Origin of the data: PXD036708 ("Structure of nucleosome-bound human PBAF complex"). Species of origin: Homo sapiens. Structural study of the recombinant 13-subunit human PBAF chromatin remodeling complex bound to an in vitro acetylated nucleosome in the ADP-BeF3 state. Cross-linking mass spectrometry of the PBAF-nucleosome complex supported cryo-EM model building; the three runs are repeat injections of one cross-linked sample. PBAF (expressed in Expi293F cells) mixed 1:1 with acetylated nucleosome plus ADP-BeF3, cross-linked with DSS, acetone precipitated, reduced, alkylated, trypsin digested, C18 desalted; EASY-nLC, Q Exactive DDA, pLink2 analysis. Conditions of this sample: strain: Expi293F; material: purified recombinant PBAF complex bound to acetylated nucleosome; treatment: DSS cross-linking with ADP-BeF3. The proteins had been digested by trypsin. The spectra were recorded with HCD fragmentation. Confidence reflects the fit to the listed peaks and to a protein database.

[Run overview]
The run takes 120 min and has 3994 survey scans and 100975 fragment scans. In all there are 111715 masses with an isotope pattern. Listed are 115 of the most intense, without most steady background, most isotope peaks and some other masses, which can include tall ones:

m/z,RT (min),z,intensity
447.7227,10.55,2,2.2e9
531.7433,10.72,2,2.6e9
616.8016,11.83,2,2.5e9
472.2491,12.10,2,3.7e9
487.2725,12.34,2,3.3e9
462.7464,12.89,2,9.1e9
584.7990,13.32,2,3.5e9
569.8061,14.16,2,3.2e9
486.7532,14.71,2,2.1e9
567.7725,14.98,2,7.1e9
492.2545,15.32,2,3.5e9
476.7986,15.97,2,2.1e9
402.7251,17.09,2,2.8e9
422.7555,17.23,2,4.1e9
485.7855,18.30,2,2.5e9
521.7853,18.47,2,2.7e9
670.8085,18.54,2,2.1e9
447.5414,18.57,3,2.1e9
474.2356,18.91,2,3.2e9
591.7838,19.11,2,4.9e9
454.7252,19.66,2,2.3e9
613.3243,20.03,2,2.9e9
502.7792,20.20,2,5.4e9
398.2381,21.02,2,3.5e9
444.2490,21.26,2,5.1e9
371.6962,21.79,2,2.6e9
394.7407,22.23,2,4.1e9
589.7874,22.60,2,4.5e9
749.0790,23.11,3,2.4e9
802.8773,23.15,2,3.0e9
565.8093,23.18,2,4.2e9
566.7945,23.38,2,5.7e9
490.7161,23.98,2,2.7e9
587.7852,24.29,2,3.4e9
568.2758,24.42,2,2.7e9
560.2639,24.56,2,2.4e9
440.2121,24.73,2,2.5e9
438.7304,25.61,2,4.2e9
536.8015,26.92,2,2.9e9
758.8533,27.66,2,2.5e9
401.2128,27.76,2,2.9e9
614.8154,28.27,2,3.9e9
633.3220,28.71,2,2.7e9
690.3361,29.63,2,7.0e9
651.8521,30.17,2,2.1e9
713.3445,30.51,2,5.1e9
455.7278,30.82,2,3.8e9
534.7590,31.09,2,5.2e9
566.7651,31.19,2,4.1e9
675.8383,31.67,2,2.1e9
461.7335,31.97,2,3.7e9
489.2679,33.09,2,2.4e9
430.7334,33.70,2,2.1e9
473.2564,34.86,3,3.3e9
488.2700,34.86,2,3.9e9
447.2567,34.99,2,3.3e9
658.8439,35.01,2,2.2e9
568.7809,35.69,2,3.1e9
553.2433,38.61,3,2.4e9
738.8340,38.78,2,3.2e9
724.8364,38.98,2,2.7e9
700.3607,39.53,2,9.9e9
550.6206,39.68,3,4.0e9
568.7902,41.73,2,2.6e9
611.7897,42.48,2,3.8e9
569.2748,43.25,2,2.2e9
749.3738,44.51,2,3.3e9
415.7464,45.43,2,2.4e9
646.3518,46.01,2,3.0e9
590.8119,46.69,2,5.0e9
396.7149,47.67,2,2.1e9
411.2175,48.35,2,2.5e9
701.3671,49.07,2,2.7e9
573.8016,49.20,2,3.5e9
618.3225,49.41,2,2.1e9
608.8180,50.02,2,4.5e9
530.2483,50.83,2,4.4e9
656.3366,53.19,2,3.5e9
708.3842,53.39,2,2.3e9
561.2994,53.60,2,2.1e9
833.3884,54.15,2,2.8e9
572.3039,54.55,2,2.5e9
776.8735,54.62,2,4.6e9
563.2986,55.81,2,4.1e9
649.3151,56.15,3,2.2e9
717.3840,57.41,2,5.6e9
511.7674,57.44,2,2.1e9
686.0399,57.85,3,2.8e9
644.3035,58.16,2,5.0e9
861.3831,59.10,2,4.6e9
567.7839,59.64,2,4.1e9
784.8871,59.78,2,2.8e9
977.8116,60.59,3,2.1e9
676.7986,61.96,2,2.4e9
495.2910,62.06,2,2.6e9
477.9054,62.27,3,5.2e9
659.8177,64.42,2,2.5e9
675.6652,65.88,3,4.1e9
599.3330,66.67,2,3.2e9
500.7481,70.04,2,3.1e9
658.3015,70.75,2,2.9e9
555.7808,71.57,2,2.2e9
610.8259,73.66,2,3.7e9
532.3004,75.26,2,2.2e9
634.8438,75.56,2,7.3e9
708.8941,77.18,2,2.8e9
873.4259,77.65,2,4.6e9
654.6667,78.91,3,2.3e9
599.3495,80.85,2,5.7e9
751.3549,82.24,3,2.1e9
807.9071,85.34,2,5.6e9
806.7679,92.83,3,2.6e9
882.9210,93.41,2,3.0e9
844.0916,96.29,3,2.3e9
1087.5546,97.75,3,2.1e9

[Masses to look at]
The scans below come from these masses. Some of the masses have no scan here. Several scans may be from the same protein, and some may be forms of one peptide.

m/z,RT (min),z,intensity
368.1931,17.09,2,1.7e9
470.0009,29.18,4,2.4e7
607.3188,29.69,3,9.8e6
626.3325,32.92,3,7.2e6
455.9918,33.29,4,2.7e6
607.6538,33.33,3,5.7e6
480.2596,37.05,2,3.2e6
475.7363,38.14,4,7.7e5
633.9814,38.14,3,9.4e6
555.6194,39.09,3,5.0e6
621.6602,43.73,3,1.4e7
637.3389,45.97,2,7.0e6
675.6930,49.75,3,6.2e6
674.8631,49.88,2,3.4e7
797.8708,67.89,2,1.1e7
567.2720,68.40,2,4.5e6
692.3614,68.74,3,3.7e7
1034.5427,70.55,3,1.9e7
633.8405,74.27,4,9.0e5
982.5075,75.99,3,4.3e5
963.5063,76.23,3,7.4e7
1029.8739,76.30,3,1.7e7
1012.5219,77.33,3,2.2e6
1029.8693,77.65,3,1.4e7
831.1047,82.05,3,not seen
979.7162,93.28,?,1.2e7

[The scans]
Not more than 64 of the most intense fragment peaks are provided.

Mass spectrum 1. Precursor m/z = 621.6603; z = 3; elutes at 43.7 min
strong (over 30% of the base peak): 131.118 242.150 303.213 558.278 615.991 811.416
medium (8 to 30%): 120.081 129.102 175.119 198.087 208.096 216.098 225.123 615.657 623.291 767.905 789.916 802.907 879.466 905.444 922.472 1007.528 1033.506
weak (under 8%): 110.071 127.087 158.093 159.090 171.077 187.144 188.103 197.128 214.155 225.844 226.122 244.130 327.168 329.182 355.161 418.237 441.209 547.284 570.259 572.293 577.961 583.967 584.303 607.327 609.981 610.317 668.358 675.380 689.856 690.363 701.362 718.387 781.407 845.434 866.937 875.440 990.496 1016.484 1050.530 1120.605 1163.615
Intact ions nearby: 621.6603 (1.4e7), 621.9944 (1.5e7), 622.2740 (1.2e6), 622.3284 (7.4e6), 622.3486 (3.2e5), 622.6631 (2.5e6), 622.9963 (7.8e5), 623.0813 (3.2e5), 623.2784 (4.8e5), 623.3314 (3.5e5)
Peak labels: 175.119 [y1 +R], 303.213 [y2 +K], 418.237 [y3 +D], 547.284 [y4 +E], 718.387 [y5 +K[Carbamyl]], 922.472 [y7 +GF], 1050.530 [y8 +Q], 1163.615 [y9 +L], 689.856 [y11²⁺ +NT], 767.905 [y13²⁺ +GV], 811.416 [y14²⁺ +S], 875.440 [y15²⁺ +Q], 583.967 [y15³⁺], 242.150 [b2 +LQ], 329.182 [b3 +S], 158.093 [y1-NH3], 701.362 [y5-NH3], 905.444 [y7-NH3], 1033.506 [y8-NH3], 802.907 [y14-NH3²⁺], 866.937 [y15-NH3²⁺], 225.123 [b2-NH3], 214.155 [a2], 615.657 [p-H2O³⁺], 615.991 [p-NH3³⁺], 188.103 [internal QS-CO], 198.087 [internal QS-H2O], 216.098 [internal QS], 244.130 [internal DK], 120.081 [imm F], 584.303 [y15³⁺ isotope], 690.363 [y11²⁺ isotope]
Leading candidate: LQSGVNTLQGFK[Carbamyl]EDKR
Conf.: likely, 75%
Other possibilities: other, unlikely, 25%

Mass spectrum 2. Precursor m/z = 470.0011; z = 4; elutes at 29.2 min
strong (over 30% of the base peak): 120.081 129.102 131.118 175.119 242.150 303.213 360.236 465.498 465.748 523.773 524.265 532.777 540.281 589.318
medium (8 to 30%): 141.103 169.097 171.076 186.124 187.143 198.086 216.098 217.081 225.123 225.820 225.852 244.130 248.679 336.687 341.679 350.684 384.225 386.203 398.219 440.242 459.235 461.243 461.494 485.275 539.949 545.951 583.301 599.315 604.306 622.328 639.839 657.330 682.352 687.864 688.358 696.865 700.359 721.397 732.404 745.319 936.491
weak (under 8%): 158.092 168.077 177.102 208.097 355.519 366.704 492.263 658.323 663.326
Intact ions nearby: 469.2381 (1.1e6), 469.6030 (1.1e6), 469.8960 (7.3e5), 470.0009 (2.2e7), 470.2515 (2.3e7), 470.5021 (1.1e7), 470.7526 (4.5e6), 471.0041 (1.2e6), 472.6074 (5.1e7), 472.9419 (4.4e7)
Peak labels: 175.119 [y1 +R], 360.236 [y2 +K[Carbamidomethyl]], 604.306 [y4 +ED], 732.404 [y5 +K], 366.704 [y5²⁺], 440.242 [y6²⁺ +F], 936.491 [y7 +G], 532.777 [y8²⁺ +Q], 355.519 [y8³⁺], 589.318 [y9²⁺ +L], 639.839 [y10²⁺ +T], 696.865 [y11²⁺ +N], 545.951 [y14³⁺ +SGV], 242.150 [b2 +LQ], 386.203 [b4 +SG], 485.275 [b5 +V], 599.315 [b6 +N], 700.359 [b7 +T], 158.092 [y1-NH3], 523.773 [y8-H2O²⁺], 524.265 [y8-NH3²⁺], 687.864 [y11-H2O²⁺], 688.358 [y11-NH3²⁺], 225.123 [b2-NH3], 682.352 [b7-H2O], 465.498 [p-H2O⁴⁺], 465.748 [p-NH3⁴⁺], 198.086 [internal QS-H2O], 216.098 [internal QS], 244.130 [internal SGV], 120.081 [imm F]
Leading candidate: LQSGVNTLQGFKEDK[Carbamidomethyl]R
Conf.: possible, 50%
Other possibilities: LQSGVNTLQGFKE[Carbamidomethyl]DKR, unlikely, 10%; LQSGVNTLQGFKED[Carbamidomethyl]KR, unlikely, 10%; other, unlikely, 30%
The doubt is over which residue is modified.

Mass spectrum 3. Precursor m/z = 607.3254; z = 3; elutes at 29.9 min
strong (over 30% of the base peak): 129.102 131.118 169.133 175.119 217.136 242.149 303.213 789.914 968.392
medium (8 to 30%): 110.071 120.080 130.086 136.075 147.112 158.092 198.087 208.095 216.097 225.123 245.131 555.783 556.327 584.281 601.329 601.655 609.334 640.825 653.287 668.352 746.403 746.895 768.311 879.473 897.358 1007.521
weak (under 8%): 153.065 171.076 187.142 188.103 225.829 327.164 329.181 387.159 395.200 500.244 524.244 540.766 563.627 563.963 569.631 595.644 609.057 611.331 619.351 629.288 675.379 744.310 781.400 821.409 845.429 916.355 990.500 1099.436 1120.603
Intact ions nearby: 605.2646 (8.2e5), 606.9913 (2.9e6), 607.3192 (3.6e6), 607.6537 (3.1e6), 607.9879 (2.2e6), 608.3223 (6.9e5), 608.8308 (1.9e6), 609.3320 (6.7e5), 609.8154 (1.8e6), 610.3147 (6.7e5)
Peak labels: 175.119 [y1 +R], 303.213 [y2 +K], 675.379 [y5 +KED], 879.473 [y7 +GF], 1007.521 [y8 +Q], 1120.603 [y9 +L], 611.331 [y10²⁺ +T], 668.352 [y11²⁺ +N], 746.403 [y13²⁺ +GV], 789.914 [y14²⁺ +S], 569.631 [y15³⁺ +Q], 242.149 [b2 +LQ], 329.181 [b3 +S], 158.092 [y1-NH3], 990.500 [y8-NH3], 781.400 [y14-NH3²⁺], 845.429 [y15-NH3²⁺], 225.123 [b2-NH3], 601.655 [p-NH3³⁺], 188.103 [internal QS-CO], 198.087 [internal QS-H2O], 216.097 [internal QS], 120.080 [imm F]
Leading candidate: LQSGVNTLQGFKEDKR
Conf.: confident, 99%
Probably mixed in: LMAEDEEGYR, charge 2, m/z 606.76; its peaks: 245.131 [b2], 395.200 [y3], 524.244 [y4], 653.287 [y5], 768.311 [y6], 897.358 [y7], 968.392 [y8], 1099.436 [y9]

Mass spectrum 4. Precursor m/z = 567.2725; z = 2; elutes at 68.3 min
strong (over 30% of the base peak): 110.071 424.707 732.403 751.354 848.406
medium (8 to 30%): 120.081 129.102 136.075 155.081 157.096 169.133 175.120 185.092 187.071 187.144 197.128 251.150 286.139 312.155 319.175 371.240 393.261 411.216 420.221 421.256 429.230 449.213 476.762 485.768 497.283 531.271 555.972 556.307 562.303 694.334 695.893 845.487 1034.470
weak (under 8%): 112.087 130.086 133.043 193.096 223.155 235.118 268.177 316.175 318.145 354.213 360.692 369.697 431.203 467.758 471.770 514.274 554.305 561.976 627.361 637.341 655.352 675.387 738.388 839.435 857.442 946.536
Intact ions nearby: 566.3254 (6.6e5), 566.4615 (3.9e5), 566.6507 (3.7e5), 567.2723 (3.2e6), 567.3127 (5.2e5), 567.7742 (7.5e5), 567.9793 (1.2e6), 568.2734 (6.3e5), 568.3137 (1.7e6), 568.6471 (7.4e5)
Peak labels: 175.120 [y1 +R], 371.240 [y3 +PV], 531.271 [y4 +C[Carbamidomethyl]], 694.334 [y5 +Y], 751.354 [y6 +G], 848.406 [y7 +P], 424.707 [y7²⁺], 1034.470 [y9 +GE], 157.096 [b2 +VG], 286.139 [b3 +E], 354.213 [y3-NH3], 129.102 [a2], 318.145 [internal PGY], 112.087 [imm R-NH3], 133.043 [imm C(cam)], 136.075 [imm Y]
Leading candidate: VGEPGYC[Carbamidomethyl]PVR
Conf.: confident, 99%

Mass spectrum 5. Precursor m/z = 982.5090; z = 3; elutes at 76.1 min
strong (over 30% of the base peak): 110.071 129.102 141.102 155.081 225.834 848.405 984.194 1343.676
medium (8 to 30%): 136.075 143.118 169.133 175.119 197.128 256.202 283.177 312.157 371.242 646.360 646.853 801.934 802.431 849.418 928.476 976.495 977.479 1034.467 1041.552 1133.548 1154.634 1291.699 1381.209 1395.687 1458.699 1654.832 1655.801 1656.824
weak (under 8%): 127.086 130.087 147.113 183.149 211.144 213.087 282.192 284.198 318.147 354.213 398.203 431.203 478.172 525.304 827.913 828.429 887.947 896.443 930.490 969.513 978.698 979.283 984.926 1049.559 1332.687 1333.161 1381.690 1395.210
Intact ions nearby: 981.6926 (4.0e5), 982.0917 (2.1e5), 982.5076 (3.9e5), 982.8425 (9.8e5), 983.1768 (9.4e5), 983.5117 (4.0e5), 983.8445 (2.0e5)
Peak labels: 175.119 [y1 +R], 371.242 [y3 +PV], 848.405 [y7], 1034.467 [y9 +GE], 1133.548 [y10 +V], 1343.676 [y12 +PI], 1458.699 [y13 +D], 1654.832 [y15 +PV], 827.913 [y15²⁺], 896.443 [y16²⁺ +H], 398.203 [b3 +KPD[Carbamidomethyl]], 928.476 [b9], 1041.552 [b10 +L], 1154.634 [b11 +L], 1291.699 [b12 +H], 646.360 [b12²⁺], 801.934 [b15²⁺ +PVD], 1049.559 [b20²⁺], 354.213 [y3-NH3], 887.947 [y16-NH3²⁺], 976.495 [p-H2O³⁺], 127.086 [internal PG-CO], 155.081 [internal PG], 169.133 [internal PV-CO], 183.149 [internal PI-CO], 197.128 [internal PV], 211.144 [internal PI], 213.087 [internal DP], 284.198 [internal LGL], 312.157 [internal PVD], 318.147 [internal PGY], 478.172 [internal PGYC[Carbamidomethyl]], 110.071 [imm H], 136.075 [imm Y], 802.431 [b15²⁺ isotope]
Leading candidate: KPD[Carbamidomethyl]GTTTLGLLHPVDPIVGEPGYC[Carbamidomethyl]PVR
Conf.: unlikely, 30%
Other possibilities: K[Carbamidomethyl]PDGTTTLGLLHPVDPIVGEPGYC[Carbamidomethyl]PVR, unlikely, 15%; other, possible, 55%
The doubt is over which residue is modified.

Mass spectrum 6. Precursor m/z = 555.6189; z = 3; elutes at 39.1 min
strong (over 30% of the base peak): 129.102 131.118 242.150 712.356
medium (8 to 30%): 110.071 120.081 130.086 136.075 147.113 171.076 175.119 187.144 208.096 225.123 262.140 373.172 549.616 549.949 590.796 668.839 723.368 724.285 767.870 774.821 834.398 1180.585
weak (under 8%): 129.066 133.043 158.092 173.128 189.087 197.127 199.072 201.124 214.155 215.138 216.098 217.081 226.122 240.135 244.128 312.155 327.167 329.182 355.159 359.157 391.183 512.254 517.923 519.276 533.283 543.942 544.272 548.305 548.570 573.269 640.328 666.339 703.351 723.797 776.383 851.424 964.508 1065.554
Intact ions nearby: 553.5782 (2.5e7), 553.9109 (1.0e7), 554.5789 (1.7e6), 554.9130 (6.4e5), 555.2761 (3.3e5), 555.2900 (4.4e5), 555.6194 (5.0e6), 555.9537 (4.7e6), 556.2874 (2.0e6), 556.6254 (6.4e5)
Relative to scan 3, the neutral mass is about 155.12 Da lighter. The peaks in common include scan 3's b2 and b3. Moved by the same mass, divided by the ion's charge: that scan's y11²⁺ to 590.796 (y10²⁺ here), y13²⁺ to 668.839 (y12²⁺ here), y14²⁺ to 712.356 (y13²⁺ here), y15³⁺ to 517.923 (y14³⁺ here).
Peak labels: 147.113 [y1 +K], 262.140 [y2 +D], 391.183 [y3 +E], 519.276 [y4 +K], 666.339 [y5 +F], 723.368 [y6 +G], 851.424 [y7 +Q], 964.508 [y8 +L], 1065.554 [y9 +T], 533.283 [y9²⁺], 1180.585 [y10 +N[Deamidated]], 590.796 [y10²⁺], 640.328 [y11²⁺ +V], 668.839 [y12²⁺ +G], 712.356 [y13²⁺ +S], 776.383 [y14²⁺ +Q], 517.923 [y14³⁺], 242.150 [b2 +LQ], 329.182 [b3 +S], 129.102 [y1-H2O], 130.086 [y1-NH3], 244.128 [y2-H2O], 373.172 [y3-H2O], 834.398 [y7-NH3], 703.351 [y13-H2O²⁺], 767.870 [y14-NH3²⁺], 225.123 [b2-NH3], 312.155 [b3-NH3], 214.155 [a2], 549.616 [p-H2O³⁺], 549.949 [p-NH3³⁺], 187.144 [internal TL-CO], 189.087 [internal N[Deamidated]T-CO], 197.127 [internal TL-H2O], 199.072 [internal N[Deamidated]T-H2O], 215.138 [internal TL], 216.098 [internal QS], 217.081 [internal N[Deamidated]T], 359.157 [internal SGVN[Deamidated]], 120.081 [imm F]
Leading candidate: LQSGVN[Deamidated]TLQGFKEDK
Conf.: confident, 99%

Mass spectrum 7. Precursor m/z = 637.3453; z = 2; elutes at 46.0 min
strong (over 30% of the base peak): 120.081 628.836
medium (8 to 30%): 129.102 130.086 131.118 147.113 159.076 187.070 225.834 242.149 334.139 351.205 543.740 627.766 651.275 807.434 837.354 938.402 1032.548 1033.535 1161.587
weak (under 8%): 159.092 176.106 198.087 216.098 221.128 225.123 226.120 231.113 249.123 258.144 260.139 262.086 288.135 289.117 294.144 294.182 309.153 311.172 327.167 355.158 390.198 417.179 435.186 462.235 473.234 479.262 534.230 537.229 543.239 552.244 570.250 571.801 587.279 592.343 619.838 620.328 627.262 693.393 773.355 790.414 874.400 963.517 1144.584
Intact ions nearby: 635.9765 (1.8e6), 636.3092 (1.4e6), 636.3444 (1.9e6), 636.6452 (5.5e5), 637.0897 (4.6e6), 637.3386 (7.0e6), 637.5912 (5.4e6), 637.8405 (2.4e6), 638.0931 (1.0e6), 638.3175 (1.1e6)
Peak labels: 147.113 [y1 +K], 294.182 [y2 +F], 351.205 [y3 +G], 479.262 [y4 +Q], 592.343 [y5 +L], 693.393 [y6 +T], 807.434 [y7 +N], 963.517 [y9 +GV], 1032.548 [y10 +S[Dehydrated]], 242.149 [b2 +LQ], 311.172 [b3 +S[Dehydrated]], 129.102 [y1-H2O], 130.086 [y1-NH3], 462.235 [y4-NH3], 790.414 [y7-NH3], 571.801 [y11-H2O²⁺], 225.123 [b2-NH3], 294.144 [b3-NH3], 628.836 [p-NH3²⁺], 198.087 [internal QS[Dehydrated]], 216.098 [internal NT], 226.120 [internal S[Dehydrated]GV], 120.081 [imm F]
Leading candidate: LQS[Dehydrated]GVNTLQGFK
Conf.: probable, 90%

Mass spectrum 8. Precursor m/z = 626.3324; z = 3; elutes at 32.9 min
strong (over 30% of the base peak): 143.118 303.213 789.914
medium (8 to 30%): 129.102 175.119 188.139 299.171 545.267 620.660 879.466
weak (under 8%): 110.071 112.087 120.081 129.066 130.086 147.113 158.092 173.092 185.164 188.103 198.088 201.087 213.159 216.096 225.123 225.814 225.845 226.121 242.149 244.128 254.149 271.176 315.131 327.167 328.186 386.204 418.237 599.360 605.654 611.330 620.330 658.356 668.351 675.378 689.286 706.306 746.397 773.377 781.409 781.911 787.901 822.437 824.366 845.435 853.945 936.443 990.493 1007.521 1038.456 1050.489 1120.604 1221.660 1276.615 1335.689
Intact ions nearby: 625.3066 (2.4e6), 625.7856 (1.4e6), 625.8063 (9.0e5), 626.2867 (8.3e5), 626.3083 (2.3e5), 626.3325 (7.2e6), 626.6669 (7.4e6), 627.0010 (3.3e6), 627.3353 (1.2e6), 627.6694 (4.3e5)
Relative to scan 3, the neutral mass is about 57.02 Da heavier. Shared peaks include that scan's y5, y7, y8, y9, y10²⁺, y11²⁺, y13²⁺ and y14²⁺. Shifted by that mass: scan 3's b2 to 299.171, b3 to 386.204.
Peak labels: 175.119 [y1 +R], 303.213 [y2 +K], 418.237 [y3 +D], 675.378 [y5 +KE], 822.437 [y6 +F], 879.466 [y7 +G], 1007.521 [y8 +Q], 1120.604 [y9 +L], 1221.660 [y10 +T], 611.330 [y10²⁺], 1335.689 [y11 +N], 668.351 [y11²⁺], 746.397 [y13²⁺ +GV], 789.914 [y14²⁺ +S], 853.945 [y15²⁺ +Q], 299.171 [b2 +[Carbamidomethyl]-LQ], 386.204 [b3 +S], 787.901 [b14²⁺], 158.092 [y1-NH3], 658.356 [y5-NH3], 990.493 [y8-NH3], 781.409 [y14-NH3²⁺], 845.435 [y15-NH3²⁺], 143.118 [a1], 271.176 [a2], 620.330 [p-H2O³⁺], 620.660 [p-NH3³⁺], 188.103 [internal QS-CO], 198.088 [internal QS-H2O], 216.096 [internal QS], 242.149 [internal LQ], 244.128 [internal DK], 112.087 [imm R-NH3], 120.081 [imm F], 781.911 [y14-NH3²⁺ isotope]
Leading candidate: [Carbamidomethyl]-LQSGVNTLQGFKEDKR
Conf.: probable, 85%
Other possibilities: other, unlikely, 15%

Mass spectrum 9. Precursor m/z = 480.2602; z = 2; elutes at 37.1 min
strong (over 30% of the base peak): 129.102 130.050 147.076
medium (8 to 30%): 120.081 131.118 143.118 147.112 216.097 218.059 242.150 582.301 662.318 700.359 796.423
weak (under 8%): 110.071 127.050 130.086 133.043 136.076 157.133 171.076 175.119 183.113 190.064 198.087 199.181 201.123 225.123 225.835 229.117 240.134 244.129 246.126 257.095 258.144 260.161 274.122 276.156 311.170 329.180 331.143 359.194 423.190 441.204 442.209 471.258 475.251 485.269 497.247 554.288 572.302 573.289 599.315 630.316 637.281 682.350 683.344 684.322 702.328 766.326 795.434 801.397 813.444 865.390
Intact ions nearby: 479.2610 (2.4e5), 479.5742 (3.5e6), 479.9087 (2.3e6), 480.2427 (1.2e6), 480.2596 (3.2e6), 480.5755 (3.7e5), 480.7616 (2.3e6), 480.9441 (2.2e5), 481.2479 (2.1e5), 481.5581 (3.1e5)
Compared with scan 3, the neutral mass is about 860.45 Da lighter. Recurring here: that scan's b2 and b3. Moved by the same mass: that scan's y8 to 147.076 (y1 here), y9 to 260.161 (y2 here).
Peak labels: 147.076 [y1 +Q], 260.161 [y2 +L], 475.251 [y4 +NT], 242.150 [b2 +LQ], 329.180 [b3 +S], 485.269 [b5 +GV], 599.315 [b6 +N], 700.359 [b7 +T], 813.444 [b8 +L], 130.050 [y1-NH3], 225.123 [b2-NH3], 311.170 [b3-H2O], 682.350 [b7-H2O], 683.344 [b7-NH3], 795.434 [b8-H2O], 796.423 [b8-NH3], 471.258 [p-H2O²⁺], 198.087 [internal QS-H2O], 216.097 [internal QS], 244.129 [internal SGV]
Leading candidate: LQSGVNTLQ
Conf.: confident, 99%

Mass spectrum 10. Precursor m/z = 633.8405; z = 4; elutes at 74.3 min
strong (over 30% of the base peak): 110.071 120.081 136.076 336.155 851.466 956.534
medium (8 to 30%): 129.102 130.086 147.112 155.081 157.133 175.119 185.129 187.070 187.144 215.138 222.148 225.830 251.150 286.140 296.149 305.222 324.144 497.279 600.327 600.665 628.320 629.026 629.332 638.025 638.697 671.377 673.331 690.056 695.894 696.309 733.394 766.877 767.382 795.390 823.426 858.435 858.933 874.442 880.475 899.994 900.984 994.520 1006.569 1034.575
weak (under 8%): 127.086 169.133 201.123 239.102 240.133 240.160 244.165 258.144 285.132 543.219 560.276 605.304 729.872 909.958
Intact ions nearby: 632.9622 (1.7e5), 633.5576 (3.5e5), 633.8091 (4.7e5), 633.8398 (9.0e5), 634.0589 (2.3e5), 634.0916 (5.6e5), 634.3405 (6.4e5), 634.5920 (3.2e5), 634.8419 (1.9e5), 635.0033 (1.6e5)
Peak labels: 239.102 [y2 +GY], 336.155 [y3 +P], 497.279 [b4], 695.894 [b13²⁺], 851.466 [b16²⁺ +PVD], 899.994 [b17²⁺ +P], 600.327 [b17³⁺], 956.534 [b18²⁺ +I], 638.025 [b18³⁺], 1034.575 [b20²⁺ +VG], 690.056 [b20³⁺], 629.332 [p-H2O⁴⁺], 286.140 [internal VGE], 110.071 [imm H], 136.076 [imm Y], 600.665 [b17³⁺ isotope]
Leading candidate: RKPDGTTTLGLLHPVDPIVGEPGY
Conf.: probable, 90%

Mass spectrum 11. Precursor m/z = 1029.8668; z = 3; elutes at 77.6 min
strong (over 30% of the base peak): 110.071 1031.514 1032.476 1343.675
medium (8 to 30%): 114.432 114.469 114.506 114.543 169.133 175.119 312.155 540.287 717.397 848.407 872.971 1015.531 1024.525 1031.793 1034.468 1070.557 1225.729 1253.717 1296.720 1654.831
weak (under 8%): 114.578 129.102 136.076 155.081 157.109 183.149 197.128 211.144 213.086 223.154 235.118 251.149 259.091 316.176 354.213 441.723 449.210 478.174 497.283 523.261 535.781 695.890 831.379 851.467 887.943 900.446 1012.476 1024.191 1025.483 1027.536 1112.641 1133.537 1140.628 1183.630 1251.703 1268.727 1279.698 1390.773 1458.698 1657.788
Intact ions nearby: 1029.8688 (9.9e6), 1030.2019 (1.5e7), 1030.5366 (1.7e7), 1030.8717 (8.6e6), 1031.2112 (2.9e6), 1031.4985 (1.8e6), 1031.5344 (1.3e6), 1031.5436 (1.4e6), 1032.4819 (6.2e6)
Peak labels: 175.119 [y1 +R], 848.407 [y7], 1034.468 [y9 +GE], 1133.537 [y10 +V], 1343.675 [y12 +PI], 1458.698 [y13 +D], 1654.831 [y15 +PV], 540.287 [b4], 900.446 [b8], 1070.557 [b10 +LG], 535.781 [b10²⁺], 1183.630 [b11 +L], 1296.720 [b12 +L], 717.397 [b13²⁺ +H], 872.971 [b16²⁺ +PVD], 157.109 [y1-H2O], 354.213 [y3-NH3], 831.379 [y7-NH3], 523.261 [b4-NH3], 441.723 [b8-H2O²⁺], 1279.698 [b12-NH3], 1268.727 [a12], 1024.191 [p-NH3³⁺], 155.081 [internal PG], 169.133 [internal PV-CO], 183.149 [internal PI-CO], 197.128 [internal PV], 211.144 [internal PI], 213.086 [internal PD], 223.154 [internal LH-CO], 235.118 [internal HP], 251.149 [internal LH], 312.155 [internal PVD], 449.210 [internal HPVD], 478.174 [internal PGYC[Carbamidomethyl]], 110.071 [imm H], 136.076 [imm Y], 1024.525 [p-NH3³⁺ isotope]
Leading candidate: [Carbamyl]-RKPDGTTTLGLLHPVDPIVGEPGYC[Carbamidomethyl]PVR
Conf.: unlikely, 25%
Other possibilities: RK[Carbamyl]PDGTTTLGLLHPVDPIVGEPGYC[Carbamidomethyl]PVR, unlikely, 15%; other, possible, 60%
The doubt is over which residue is modified.

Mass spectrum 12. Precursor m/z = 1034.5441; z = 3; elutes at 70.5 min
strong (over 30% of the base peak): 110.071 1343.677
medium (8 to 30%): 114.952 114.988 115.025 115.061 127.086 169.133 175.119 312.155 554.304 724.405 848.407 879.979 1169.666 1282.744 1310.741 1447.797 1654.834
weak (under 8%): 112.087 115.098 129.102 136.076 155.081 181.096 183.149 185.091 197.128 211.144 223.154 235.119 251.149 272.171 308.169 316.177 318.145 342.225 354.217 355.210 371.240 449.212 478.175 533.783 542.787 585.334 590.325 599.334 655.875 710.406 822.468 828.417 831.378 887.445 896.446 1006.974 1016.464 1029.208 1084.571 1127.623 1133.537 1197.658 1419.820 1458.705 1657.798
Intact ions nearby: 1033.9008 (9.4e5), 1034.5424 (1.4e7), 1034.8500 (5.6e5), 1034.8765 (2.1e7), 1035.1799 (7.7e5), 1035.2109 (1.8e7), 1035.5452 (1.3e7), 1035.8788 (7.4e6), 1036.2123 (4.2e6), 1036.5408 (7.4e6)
Peak labels: 175.119 [y1 +R], 371.240 [y3 +PV], 848.407 [y7], 1133.537 [y10 +VGE], 1343.677 [y12 +PI], 1458.705 [y13 +D], 1654.834 [y15 +PV], 896.446 [y16²⁺ +H], 342.225 [b2 +[Carbamidomethyl]-RK], 554.304 [b4 +PD], 1084.571 [b10], 542.787 [b10²⁺], 1197.658 [b11 +L], 599.334 [b11²⁺], 1310.741 [b12 +L], 655.875 [b12²⁺], 1447.797 [b13 +H], 724.405 [b13²⁺], 822.468 [b15²⁺ +PV], 879.979 [b16²⁺ +D], 354.217 [y3-NH3], 831.378 [y7-NH3], 1016.464 [y9-H2O], 887.445 [y16-H2O²⁺], 533.783 [b10-H2O²⁺], 590.325 [b11-H2O²⁺], 1169.666 [a11], 1282.744 [a12], 127.086 [internal PG-CO], 155.081 [internal PG], 169.133 [internal PV-CO], 183.149 [internal PI-CO], 197.128 [internal PV], 211.144 [internal PI], 223.154 [internal LH-CO], 235.119 [internal HP], 251.149 [internal LH], 312.155 [internal PVD], 318.145 [internal PGY], 449.212 [internal HPVD], 478.175 [internal PGYC[Carbamidomethyl]], 110.071 [imm H], 112.087 [imm R-NH3], 136.076 [imm Y]
Leading candidate: [Carbamidomethyl]-RKPDGTTTLGLLHPVDPIVGEPGYC[Carbamidomethyl]PVR
Conf.: unlikely, 20%
Other possibilities: RK[Carbamidomethyl]PDGTTTLGLLHPVDPIVGEPGYC[Carbamidomethyl]PVR, unlikely, 20%; other, possible, 60%
The doubt is over which residue is modified.

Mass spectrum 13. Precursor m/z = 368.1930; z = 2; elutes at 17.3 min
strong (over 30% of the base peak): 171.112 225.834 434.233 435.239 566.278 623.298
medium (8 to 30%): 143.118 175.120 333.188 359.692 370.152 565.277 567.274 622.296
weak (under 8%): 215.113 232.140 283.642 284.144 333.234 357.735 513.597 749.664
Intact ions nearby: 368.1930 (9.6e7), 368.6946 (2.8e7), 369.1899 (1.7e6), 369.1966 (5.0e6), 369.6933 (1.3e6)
Peak labels: 175.120 [y1 +R], 232.140 [y2 +G], 333.188 [y3 +T], 434.233 [y4 +T], 565.277 [y5 +M], 622.296 [y6 +G], 171.112 [b2 +LG], 215.113 [y2-NH3], 284.144 [b3-H2O], 143.118 [a2]
Leading candidate: LGMTTGR
Conf.: confident, 99%

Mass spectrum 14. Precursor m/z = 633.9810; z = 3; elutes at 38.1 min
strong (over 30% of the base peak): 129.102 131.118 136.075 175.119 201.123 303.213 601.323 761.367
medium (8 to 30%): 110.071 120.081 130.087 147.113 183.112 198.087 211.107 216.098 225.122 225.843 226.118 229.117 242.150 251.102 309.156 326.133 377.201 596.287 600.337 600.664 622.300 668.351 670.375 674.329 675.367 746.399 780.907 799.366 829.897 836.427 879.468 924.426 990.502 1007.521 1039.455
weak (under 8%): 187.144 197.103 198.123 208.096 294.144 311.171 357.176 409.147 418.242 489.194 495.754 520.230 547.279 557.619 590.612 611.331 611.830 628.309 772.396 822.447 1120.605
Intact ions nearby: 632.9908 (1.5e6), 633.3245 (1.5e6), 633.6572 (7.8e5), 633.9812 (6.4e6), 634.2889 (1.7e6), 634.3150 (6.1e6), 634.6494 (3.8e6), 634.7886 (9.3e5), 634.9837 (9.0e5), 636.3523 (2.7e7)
Against scan 8, the neutral mass is about 22.95 Da heavier. Shared peaks include that scan's y3, y6, y7, y8, y9, y10²⁺, y11²⁺ and y13²⁺. Shifted by that mass, divided by the ion's charge: that scan's b3 to 409.147, b14²⁺ to 799.366.
Peak labels: 175.119 [y1 +R], 303.213 [y2 +K], 418.242 [y3 +D], 547.279 [y4 +E], 822.447 [y6 +FK], 879.468 [y7 +G], 1007.521 [y8 +Q], 1120.605 [y9 +L], 611.331 [y10²⁺ +T], 668.351 [y11²⁺ +N], 746.399 [y13²⁺ +GV], 829.897 [y14²⁺ +S[Phospho]], 596.287 [y15³⁺ +Q], 242.150 [b2 +LQ], 409.147 [b3 +S[Phospho]], 799.366 [b14²⁺], 990.502 [y8-NH3], 495.754 [y8-NH3²⁺], 780.907 [y14-H3PO4²⁺], 225.122 [b2-NH3], 311.171 [b3-H3PO4], 601.323 [p-H3PO4³⁺], 628.309 [p-NH3³⁺], 198.087 [internal NT-H2O], 216.098 [internal NT], 120.081 [imm F], 611.830 [y10²⁺ isotope]
Leading candidate: LQS[Phospho]GVNTLQGFKEDKR
Conf.: confident, 99%

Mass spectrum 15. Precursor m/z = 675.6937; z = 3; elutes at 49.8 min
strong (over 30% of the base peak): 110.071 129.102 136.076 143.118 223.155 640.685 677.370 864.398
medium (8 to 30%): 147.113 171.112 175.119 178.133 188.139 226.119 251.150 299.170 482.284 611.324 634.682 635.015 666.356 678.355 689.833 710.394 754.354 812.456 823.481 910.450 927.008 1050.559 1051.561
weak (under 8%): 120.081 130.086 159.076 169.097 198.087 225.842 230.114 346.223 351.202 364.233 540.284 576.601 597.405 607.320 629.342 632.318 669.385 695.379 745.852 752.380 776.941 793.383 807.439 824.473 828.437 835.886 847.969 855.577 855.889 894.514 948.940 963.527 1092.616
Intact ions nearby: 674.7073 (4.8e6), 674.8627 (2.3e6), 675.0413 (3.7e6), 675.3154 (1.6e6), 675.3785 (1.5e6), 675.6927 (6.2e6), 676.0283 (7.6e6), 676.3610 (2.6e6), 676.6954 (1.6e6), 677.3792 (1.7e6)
Peak labels: 147.113 [y1 +K], 351.202 [y3 +GF], 807.439 [y7], 963.527 [y9 +GV], 1050.559 [y10 +S], 171.112 [b2 +LG], 129.102 [y1-H2O], 130.086 [y1-NH3], 828.437 [b8-H2O], 143.118 [a2], 120.081 [imm F], 1051.561 [y10 isotope]
Leading candidate: LGM[Oxidation]TTGRLQSGVNTLQGFK via the M+1 peak
Conf.: likely, 70%
Other possibilities: other, unlikely, 30%

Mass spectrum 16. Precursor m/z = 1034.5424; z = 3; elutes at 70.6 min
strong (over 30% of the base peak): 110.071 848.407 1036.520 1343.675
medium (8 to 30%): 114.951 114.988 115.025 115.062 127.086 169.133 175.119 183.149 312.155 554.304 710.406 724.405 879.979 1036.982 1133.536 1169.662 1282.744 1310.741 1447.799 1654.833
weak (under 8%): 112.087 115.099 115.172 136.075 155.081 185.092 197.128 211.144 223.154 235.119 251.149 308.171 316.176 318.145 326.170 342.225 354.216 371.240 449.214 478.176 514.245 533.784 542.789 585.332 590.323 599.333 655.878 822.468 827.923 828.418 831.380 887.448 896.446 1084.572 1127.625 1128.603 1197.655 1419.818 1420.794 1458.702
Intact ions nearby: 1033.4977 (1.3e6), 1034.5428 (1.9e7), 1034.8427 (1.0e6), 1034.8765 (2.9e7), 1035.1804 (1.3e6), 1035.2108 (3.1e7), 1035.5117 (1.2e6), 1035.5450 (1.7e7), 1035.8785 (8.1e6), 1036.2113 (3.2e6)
Peak labels: 175.119 [y1 +R], 371.240 [y3 +PV], 848.407 [y7], 1133.536 [y10 +VGE], 1343.675 [y12 +PI], 1458.702 [y13 +D], 1654.833 [y15 +PV], 827.923 [y15²⁺], 896.446 [y16²⁺ +H], 342.225 [b2 +RK[Carbamidomethyl]], 554.304 [b4 +PD], 1084.572 [b10], 542.789 [b10²⁺], 1197.655 [b11 +L], 599.333 [b11²⁺], 1310.741 [b12 +L], 655.878 [b12²⁺], 1447.799 [b13 +H], 724.405 [b13²⁺], 822.468 [b15²⁺ +PV], 879.979 [b16²⁺ +D], 354.216 [y3-NH3], 514.245 [y4-NH3], 831.380 [y7-NH3], 887.448 [y16-H2O²⁺], 533.784 [b10-H2O²⁺], 590.323 [b11-H2O²⁺], 1169.662 [a11], 1282.744 [a12], 127.086 [internal PG-CO], 155.081 [internal PG], 169.133 [internal PV-CO], 183.149 [internal PI-CO], 197.128 [internal PV], 211.144 [internal PI], 223.154 [internal LH-CO], 235.119 [internal HP], 251.149 [internal LH], 312.155 [internal PVD], 318.145 [internal PGY], 326.170 [internal DPI], 449.214 [internal HPVD], 478.176 [internal PGYC[Carbamidomethyl]], 110.071 [imm H], 112.087 [imm R-NH3], 136.075 [imm Y], 828.418 [y15²⁺ isotope]
Leading candidate: RK[Carbamidomethyl]PDGTTTLGLLHPVDPIVGEPGYC[Carbamidomethyl]PVR
Conf.: unlikely, 25%
Other possibilities: [Carbamidomethyl]-RKPDGTTTLGLLHPVDPIVGEPGYC[Carbamidomethyl]PVR, unlikely, 15%; other, possible, 60%
The doubt is over which residue is modified.

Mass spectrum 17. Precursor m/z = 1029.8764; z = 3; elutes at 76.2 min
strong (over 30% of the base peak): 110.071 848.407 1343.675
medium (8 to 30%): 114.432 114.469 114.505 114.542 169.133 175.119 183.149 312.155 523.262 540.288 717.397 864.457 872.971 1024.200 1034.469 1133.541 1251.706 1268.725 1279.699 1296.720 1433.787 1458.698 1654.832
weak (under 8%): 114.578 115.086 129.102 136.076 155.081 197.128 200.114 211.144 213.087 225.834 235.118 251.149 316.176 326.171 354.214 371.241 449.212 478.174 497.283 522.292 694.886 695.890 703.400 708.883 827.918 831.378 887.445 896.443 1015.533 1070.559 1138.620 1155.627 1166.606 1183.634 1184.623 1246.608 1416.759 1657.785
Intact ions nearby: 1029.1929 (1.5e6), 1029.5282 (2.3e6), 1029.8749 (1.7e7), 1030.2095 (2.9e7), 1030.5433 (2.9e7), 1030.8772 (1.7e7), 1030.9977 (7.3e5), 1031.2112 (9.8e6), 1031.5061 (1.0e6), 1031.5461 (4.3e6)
Relative to scan 4, this peptide measures about 1954.08 Da heavier. The peaks in common include scan 4's y1, y3, y7 and y9.
Peak labels: 175.119 [y1 +R], 371.241 [y3 +PV], 848.407 [y7], 1034.469 [y9 +GE], 1133.541 [y10 +V], 1246.608 [y11 +I], 1343.675 [y12 +P], 1458.698 [y13 +D], 1654.832 [y15 +PV], 827.918 [y15²⁺], 896.443 [y16²⁺ +H], 200.114 [b1 +[Carbamyl]-R], 540.288 [b4 +KPD], 1070.559 [b10], 1183.634 [b11 +L], 1296.720 [b12 +L], 1433.787 [b13 +H], 717.397 [b13²⁺], 872.971 [b16²⁺ +PVD], 354.214 [y3-NH3], 831.378 [y7-NH3], 887.445 [y16-H2O²⁺], 523.262 [b4-NH3], 1166.606 [b11-NH3], 1279.699 [b12-NH3], 1416.759 [b13-NH3], 708.883 [b13-NH3²⁺], 864.457 [b16-NH3²⁺], 1268.725 [a12], 1024.200 [p-NH3³⁺], 155.081 [internal PG], 169.133 [internal PV-CO], 183.149 [internal PI-CO], 197.128 [internal PV], 211.144 [internal PI], 213.087 [internal PD], 235.118 [internal HP], 251.149 [internal LH], 312.155 [internal PVD], 326.171 [internal DPI], 449.212 [internal HPVD], 478.174 [internal PGYC[Carbamidomethyl]], 522.292 [internal PVDPI], 110.071 [imm H], 136.076 [imm Y]
Leading candidate: [Carbamyl]-RKPDGTTTLGLLHPVDPIVGEPGYC[Carbamidomethyl]PVR
Conf.: likely, 75%
Other possibilities: RK[Carbamyl]PDGTTTLGLLHPVDPIVGEPGYC[Carbamidomethyl]PVR, unlikely, 10%; other, unlikely, 15%
The doubt is over which residue is modified.

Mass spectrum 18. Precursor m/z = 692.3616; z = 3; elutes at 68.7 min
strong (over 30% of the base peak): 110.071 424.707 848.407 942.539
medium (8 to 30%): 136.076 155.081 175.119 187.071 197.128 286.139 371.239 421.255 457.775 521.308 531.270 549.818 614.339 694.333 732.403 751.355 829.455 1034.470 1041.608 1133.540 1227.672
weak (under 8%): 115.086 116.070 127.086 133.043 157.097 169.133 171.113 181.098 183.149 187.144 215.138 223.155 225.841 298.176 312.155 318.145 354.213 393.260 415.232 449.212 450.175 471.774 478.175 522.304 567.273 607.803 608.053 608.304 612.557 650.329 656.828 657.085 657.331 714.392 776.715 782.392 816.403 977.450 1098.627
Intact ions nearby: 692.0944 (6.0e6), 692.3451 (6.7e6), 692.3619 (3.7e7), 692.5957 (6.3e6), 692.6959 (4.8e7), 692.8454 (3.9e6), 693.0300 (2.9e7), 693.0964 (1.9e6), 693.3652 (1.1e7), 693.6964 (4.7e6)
Against scan 4, the neutral mass is about 941.53 Da heavier. Shared peaks include scan 4's y1, y3, y4, y5, y6, y7, y7²⁺ and y9. Moved by the same mass: that scan's b2 to 1098.627 (b11 here), b3 to 1227.672 (b12 here).
Peak labels: 175.119 [y1 +R], 371.239 [y3 +PV], 531.270 [y4 +C[Carbamidomethyl]], 694.333 [y5 +Y], 751.355 [y6 +G], 848.407 [y7 +P], 424.707 [y7²⁺], 977.450 [y8 +E], 1034.470 [y9 +G], 1133.540 [y10 +V], 567.273 [y10²⁺], 171.113 [b2 +GL], 421.255 [b4 +LH], 732.403 [b7 +PVD], 829.455 [b8 +P], 415.232 [b8²⁺], 942.539 [b9 +I], 471.774 [b9²⁺], 1041.608 [b10 +V], 521.308 [b10²⁺], 1098.627 [b11 +G], 549.818 [b11²⁺], 1227.672 [b12 +E], 614.339 [b12²⁺], 354.213 [y3-NH3], 714.392 [b7-H2O], 393.260 [a4], 127.086 [internal PG-CO], 155.081 [internal PG], 157.097 [internal VG], 169.133 [internal PV-CO], 187.071 [internal GE], 197.128 [internal PV], 286.139 [internal VGE], 312.155 [internal PVD], 318.145 [internal PGY], 449.212 [internal HPVD], 478.175 [internal PGYC[Carbamidomethyl]], 110.071 [imm H], 133.043 [imm C(cam)], 136.076 [imm Y]
Leading candidate: GLLHPVDPIVGEPGYC[Carbamidomethyl]PVR
Conf.: confident, 99%

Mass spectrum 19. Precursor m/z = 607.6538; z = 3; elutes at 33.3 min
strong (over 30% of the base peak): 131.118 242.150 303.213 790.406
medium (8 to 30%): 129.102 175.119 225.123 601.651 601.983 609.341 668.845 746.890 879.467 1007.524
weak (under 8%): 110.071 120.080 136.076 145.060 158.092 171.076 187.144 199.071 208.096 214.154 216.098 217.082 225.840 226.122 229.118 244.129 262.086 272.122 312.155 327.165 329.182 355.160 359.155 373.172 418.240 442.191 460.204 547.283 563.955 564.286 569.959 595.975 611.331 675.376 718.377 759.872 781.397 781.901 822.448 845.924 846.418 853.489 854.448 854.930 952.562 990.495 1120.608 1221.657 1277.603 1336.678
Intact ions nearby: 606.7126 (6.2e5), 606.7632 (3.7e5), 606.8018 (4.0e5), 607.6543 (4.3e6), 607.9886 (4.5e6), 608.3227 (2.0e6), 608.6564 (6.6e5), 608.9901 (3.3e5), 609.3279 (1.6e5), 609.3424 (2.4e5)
Compared with scan 3, this peptide measures about 0.99 Da heavier. Recurring here: scan 3's b3, y1, y2, y5, y7, y8, y9 and y10²⁺. Moved by the same mass, divided by the ion's charge: scan 3's y11²⁺ to 668.845, y13²⁺ to 746.890, y14²⁺ to 790.406, y15³⁺ to 569.959.
Peak labels: 175.119 [y1 +R], 303.213 [y2 +K], 418.240 [y3 +D], 547.283 [y4 +E], 675.376 [y5 +K], 822.448 [y6 +F], 879.467 [y7 +G], 1007.524 [y8 +Q], 1120.608 [y9 +L], 1221.657 [y10 +T], 611.331 [y10²⁺], 1336.678 [y11 +N[Deamidated]], 668.845 [y11²⁺], 718.377 [y12²⁺ +V], 746.890 [y13²⁺ +G], 790.406 [y14²⁺ +S], 569.959 [y15³⁺ +Q], 242.150 [b2 +LQ], 329.182 [b3 +S], 759.872 [b14²⁺], 158.092 [y1-NH3], 990.495 [y8-NH3], 781.397 [y14-H2O²⁺], 845.924 [y15-NH3²⁺], 225.123 [b2-NH3], 312.155 [b3-NH3], 214.154 [a2], 601.651 [p-H2O³⁺], 601.983 [p-NH3³⁺], 145.060 [internal SG], 199.071 [internal N[Deamidated]T-H2O], 216.098 [internal QS], 217.082 [internal N[Deamidated]T], 244.129 [internal DK], 272.122 [internal GVN[Deamidated]], 355.160 [internal KED-H2O], 359.155 [internal SGVN[Deamidated]], 373.172 [internal KED], 120.080 [imm F], 781.901 [y14-H2O²⁺ isotope], 846.418 [y15-NH3²⁺ isotope]
Leading candidate: LQSGVN[Deamidated]TLQGFKEDKR
Conf.: confident, 99%

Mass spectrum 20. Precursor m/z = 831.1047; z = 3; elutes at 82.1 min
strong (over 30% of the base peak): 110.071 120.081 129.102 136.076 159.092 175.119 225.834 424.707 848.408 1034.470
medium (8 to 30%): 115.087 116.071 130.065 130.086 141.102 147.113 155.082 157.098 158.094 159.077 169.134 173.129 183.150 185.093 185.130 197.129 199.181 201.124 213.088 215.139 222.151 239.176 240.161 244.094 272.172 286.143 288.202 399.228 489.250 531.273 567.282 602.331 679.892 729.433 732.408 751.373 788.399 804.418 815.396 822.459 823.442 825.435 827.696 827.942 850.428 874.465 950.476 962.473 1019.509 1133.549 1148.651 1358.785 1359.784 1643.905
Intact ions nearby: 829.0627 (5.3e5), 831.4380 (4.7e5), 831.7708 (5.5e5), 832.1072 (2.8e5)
Against scan 18, this peptide measures about 416.23 Da heavier. Shared peaks include scan 18's y1, y4, y6, y7, y7²⁺, y9, y10 and y10²⁺. Moved by the same mass, divided by the ion's charge: scan 18's b7 to 1148.651 (b11 here), b9 to 1358.785 (b13 here), b9²⁺ to 679.892 (b13²⁺ here), b10²⁺ to 729.433 (b14²⁺ here), b12 to 1643.905 (b16 here).
Peak labels: 175.119 [y1 +R], 531.273 [y4 +C[Carbamidomethyl]PV], 751.373 [y6 +GY], 848.408 [y7 +P], 424.707 [y7²⁺], 1034.470 [y9 +GE], 1133.549 [y10 +V], 567.282 [y10²⁺], 1148.651 [b11], 1358.785 [b13 +PI], 679.892 [b13²⁺], 729.433 [b14²⁺ +V], 1643.905 [b16 +GE], 822.459 [b16²⁺], 158.094 [y1-NH3], 185.093 [b2-H2O], 286.143 [b3-H2O], 399.228 [b4-H2O], 825.435 [p-NH3³⁺], 129.102 [internal VG-CO], 155.082 [internal PG], 157.098 [internal VG], 169.134 [internal PV-CO], 197.129 [internal PV], 213.088 [internal DP], 215.139 [internal TL], 110.071 [imm H], 136.076 [imm Y], 1359.784 [b13 isotope]
Leading candidate: TTTLGLLHPVDPIVGEPGYC[Carbamidomethyl]PVR
Conf.: probable, 90%

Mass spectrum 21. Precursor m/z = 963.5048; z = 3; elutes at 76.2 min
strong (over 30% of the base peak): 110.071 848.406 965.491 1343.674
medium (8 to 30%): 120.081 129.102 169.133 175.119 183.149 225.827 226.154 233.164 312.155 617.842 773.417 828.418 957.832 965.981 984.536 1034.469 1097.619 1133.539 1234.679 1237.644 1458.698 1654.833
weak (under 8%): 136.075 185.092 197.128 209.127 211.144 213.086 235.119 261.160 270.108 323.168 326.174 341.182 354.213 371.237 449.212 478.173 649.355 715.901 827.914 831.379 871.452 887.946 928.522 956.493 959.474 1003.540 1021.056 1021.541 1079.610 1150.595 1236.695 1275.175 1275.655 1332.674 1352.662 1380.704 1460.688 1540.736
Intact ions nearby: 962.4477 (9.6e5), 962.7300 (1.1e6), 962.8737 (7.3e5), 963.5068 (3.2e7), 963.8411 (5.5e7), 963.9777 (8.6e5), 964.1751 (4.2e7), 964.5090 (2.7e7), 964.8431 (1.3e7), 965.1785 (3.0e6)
Against scan 20, this peptide measures about 397.20 Da heavier. The peaks in common include scan 20's y1, y7, y9 and y10. Shifted by that mass, divided by the ion's charge: that scan's b16²⁺ to 1021.056 (b20²⁺ here).
Peak labels: 175.119 [y1 +R], 371.237 [y3 +PV], 848.406 [y7], 1034.469 [y9 +GE], 1133.539 [y10 +V], 1343.674 [y12 +PI], 1458.698 [y13 +D], 1654.833 [y15 +PV], 827.914 [y15²⁺], 1380.704 [y26²⁺], 226.154 [b2 +KP], 341.182 [b3 +D], 871.452 [b9], 984.536 [b10 +L], 1097.619 [b11 +L], 1234.679 [b12 +H], 617.842 [b12²⁺], 715.901 [b14²⁺ +PV], 773.417 [b15²⁺ +D], 1021.056 [b20²⁺], 354.213 [y3-NH3], 831.379 [y7-NH3], 1540.736 [y14-NH3], 1237.644 [y23-NH3²⁺], 209.127 [b2-NH3], 323.168 [b3-H2O], 1079.610 [b11-H2O], 957.832 [p-NH3³⁺], 169.133 [internal PV-CO], 183.149 [internal PI-CO], 185.092 [internal PD-CO], 197.128 [internal PV], 211.144 [internal PI], 213.086 [internal PD], 235.119 [internal HP], 270.108 [internal PDG], 312.155 [internal PVD], 449.212 [internal HPVD], 478.173 [internal PGYC[Carbamidomethyl]], 110.071 [imm H], 136.075 [imm Y], 828.418 [y15²⁺ isotope]
Leading candidate: KPDGTTTLGLLHPVDPIVGEPGYC[Carbamidomethyl]PVR
Conf.: confident, 99%

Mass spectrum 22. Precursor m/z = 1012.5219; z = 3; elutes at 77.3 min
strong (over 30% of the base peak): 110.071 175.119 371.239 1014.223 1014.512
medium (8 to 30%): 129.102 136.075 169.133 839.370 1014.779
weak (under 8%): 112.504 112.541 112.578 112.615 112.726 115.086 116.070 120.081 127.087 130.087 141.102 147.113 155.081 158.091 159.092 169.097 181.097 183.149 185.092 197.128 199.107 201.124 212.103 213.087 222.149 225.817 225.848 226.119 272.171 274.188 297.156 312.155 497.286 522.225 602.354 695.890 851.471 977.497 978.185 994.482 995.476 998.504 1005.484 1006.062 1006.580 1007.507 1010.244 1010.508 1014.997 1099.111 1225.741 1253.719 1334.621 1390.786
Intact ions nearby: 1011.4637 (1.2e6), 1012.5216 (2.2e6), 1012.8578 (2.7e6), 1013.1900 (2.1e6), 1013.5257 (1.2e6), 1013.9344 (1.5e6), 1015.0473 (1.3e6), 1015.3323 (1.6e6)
Peak labels: 175.119 [y1 +R], 274.188 [y2 +V], 371.239 [y3 +P], 522.225 [y4 +C[Trioxidation]], 839.370 [y7 +PGY], 1334.621 [y12], 497.286 [b4], 1253.719 [b12], 1390.786 [b13 +H], 695.890 [b13²⁺], 851.471 [b16²⁺ +PVD], 1006.062 [b19²⁺ +PIV], 1099.111 [b21²⁺ +GE], 158.091 [y1-NH3], 1010.508 [b10-NH3], 312.155 [internal PVD], 110.071 [imm H], 136.075 [imm Y]
Leading candidate: RKPDGTTTLGLLHPVDPIVGEPGYC[Trioxidation]PVR
Conf.: possible, 40%
Other possibilities: other, possible, 60%

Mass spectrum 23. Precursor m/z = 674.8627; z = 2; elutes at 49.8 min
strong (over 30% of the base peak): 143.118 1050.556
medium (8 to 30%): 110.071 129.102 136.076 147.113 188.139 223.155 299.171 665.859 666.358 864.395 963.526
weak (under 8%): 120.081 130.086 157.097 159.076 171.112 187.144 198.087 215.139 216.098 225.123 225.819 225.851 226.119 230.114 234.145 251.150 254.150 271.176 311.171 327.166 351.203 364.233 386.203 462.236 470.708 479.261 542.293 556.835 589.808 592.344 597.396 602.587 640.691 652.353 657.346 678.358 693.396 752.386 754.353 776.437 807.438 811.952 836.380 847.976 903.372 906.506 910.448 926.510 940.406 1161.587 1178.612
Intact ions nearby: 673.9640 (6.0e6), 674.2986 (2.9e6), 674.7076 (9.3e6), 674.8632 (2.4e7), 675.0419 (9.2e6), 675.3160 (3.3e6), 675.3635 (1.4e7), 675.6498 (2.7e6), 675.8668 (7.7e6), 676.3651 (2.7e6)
Against scan 7, this peptide measures about 75.03 Da heavier. Shared peaks include scan 7's y1, y3, y4, y5, y6, y7 and y9. Moved by the same mass: that scan's b3 to 386.203.
Peak labels: 147.113 [y1 +K], 351.203 [y3 +GF], 479.261 [y4 +Q], 592.344 [y5 +L], 693.396 [y6 +T], 807.438 [y7 +N], 906.506 [y8 +V], 963.526 [y9 +G], 1050.556 [y10 +S], 1178.612 [y11 +Q], 589.808 [y11²⁺], 171.112 [b1 +[Carbamidomethyl]-L], 299.171 [b2 +Q], 386.203 [b3 +S], 542.293 [b5 +GV], 129.102 [y1-H2O], 130.086 [y1-NH3], 462.236 [y4-NH3], 1161.587 [y11-NH3], 143.118 [a1], 271.176 [a2], 665.859 [p-H2O²⁺], 157.097 [internal GV], 187.144 [internal TL-CO], 198.087 [internal QS-H2O], 215.139 [internal TL], 216.098 [internal QS], 120.081 [imm F], 666.358 [p-H2O²⁺ isotope]
Leading candidate: [Carbamidomethyl]-LQSGVNTLQGFK
Conf.: probable, 90%

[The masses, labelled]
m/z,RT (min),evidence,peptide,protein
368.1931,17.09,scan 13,LGMTTGR,BRD7
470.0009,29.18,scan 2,LQSGVNTLQGFKEDK[Carbamidomethyl]R (uncertain),"BRD7, if the peptide is right"
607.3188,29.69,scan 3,LQSGVNTLQGFKEDKR,BRD7
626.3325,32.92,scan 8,[Carbamidomethyl]-LQSGVNTLQGFKEDKR,BRD7
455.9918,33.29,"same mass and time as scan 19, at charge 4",LQSGVN[Deamidated]TLQGFKEDKR,BRD7
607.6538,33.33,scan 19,LQSGVN[Deamidated]TLQGFKEDKR,BRD7
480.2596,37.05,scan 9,LQSGVNTLQ,BRD7
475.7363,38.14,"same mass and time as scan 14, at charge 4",LQS[Phospho]GVNTLQGFKEDKR,BRD7
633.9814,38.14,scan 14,LQS[Phospho]GVNTLQGFKEDKR,BRD7
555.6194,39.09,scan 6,LQSGVN[Deamidated]TLQGFKEDK,BRD7
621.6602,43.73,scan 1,LQSGVNTLQGFK[Carbamyl]EDKR (uncertain),"BRD7, if the peptide is right"
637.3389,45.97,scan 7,LQS[Dehydrated]GVNTLQGFK,BRD7
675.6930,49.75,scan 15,LGM[Oxidation]TTGRLQSGVNTLQGFK via the M+1 peak (uncertain),"BRD7, if the peptide is right"
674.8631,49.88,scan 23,[Carbamidomethyl]-LQSGVNTLQGFK,BRD7
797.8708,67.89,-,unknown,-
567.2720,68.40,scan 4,VGEPGYC[Carbamidomethyl]PVR,BRD7
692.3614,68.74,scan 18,GLLHPVDPIVGEPGYC[Carbamidomethyl]PVR,BRD7
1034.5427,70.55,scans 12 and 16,RK[Carbamidomethyl]PDGTTTLGLLHPVDPIVGEPGYC[Carbamidomethyl]PVR (only a guess),"BRD7, if the peptide is right"
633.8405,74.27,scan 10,RKPDGTTTLGLLHPVDPIVGEPGY,BRD7
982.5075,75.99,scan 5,KPD[Carbamidomethyl]GTTTLGLLHPVDPIVGEPGYC[Carbamidomethyl]PVR (only a guess),"BRD7, if the peptide is right"
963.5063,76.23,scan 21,KPDGTTTLGLLHPVDPIVGEPGYC[Carbamidomethyl]PVR,BRD7
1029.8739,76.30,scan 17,[Carbamyl]-RKPDGTTTLGLLHPVDPIVGEPGYC[Carbamidomethyl]PVR (site uncertain),BRD7
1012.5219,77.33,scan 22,RKPDGTTTLGLLHPVDPIVGEPGYC[Trioxidation]PVR (only a guess),"BRD7, if the peptide is right"
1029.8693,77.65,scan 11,[Carbamyl]-RKPDGTTTLGLLHPVDPIVGEPGYC[Carbamidomethyl]PVR (only a guess),"BRD7, if the peptide is right"
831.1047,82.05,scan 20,TTTLGLLHPVDPIVGEPGYC[Carbamidomethyl]PVR,BRD7
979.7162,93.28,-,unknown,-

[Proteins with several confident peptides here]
- Scans 3, 4, 6, 7, 8, 9, 10, 13, 14, 17, 18, 19, 20, 21 and 23: 11 peptides of Bromodomain-containing protein 7 (BRD7, Q9NPI1). These scans cover residues 343-393 of its 651 residues. Scans 1, 2, 5, 11, 12, 15, 16 and 22 may belong here too.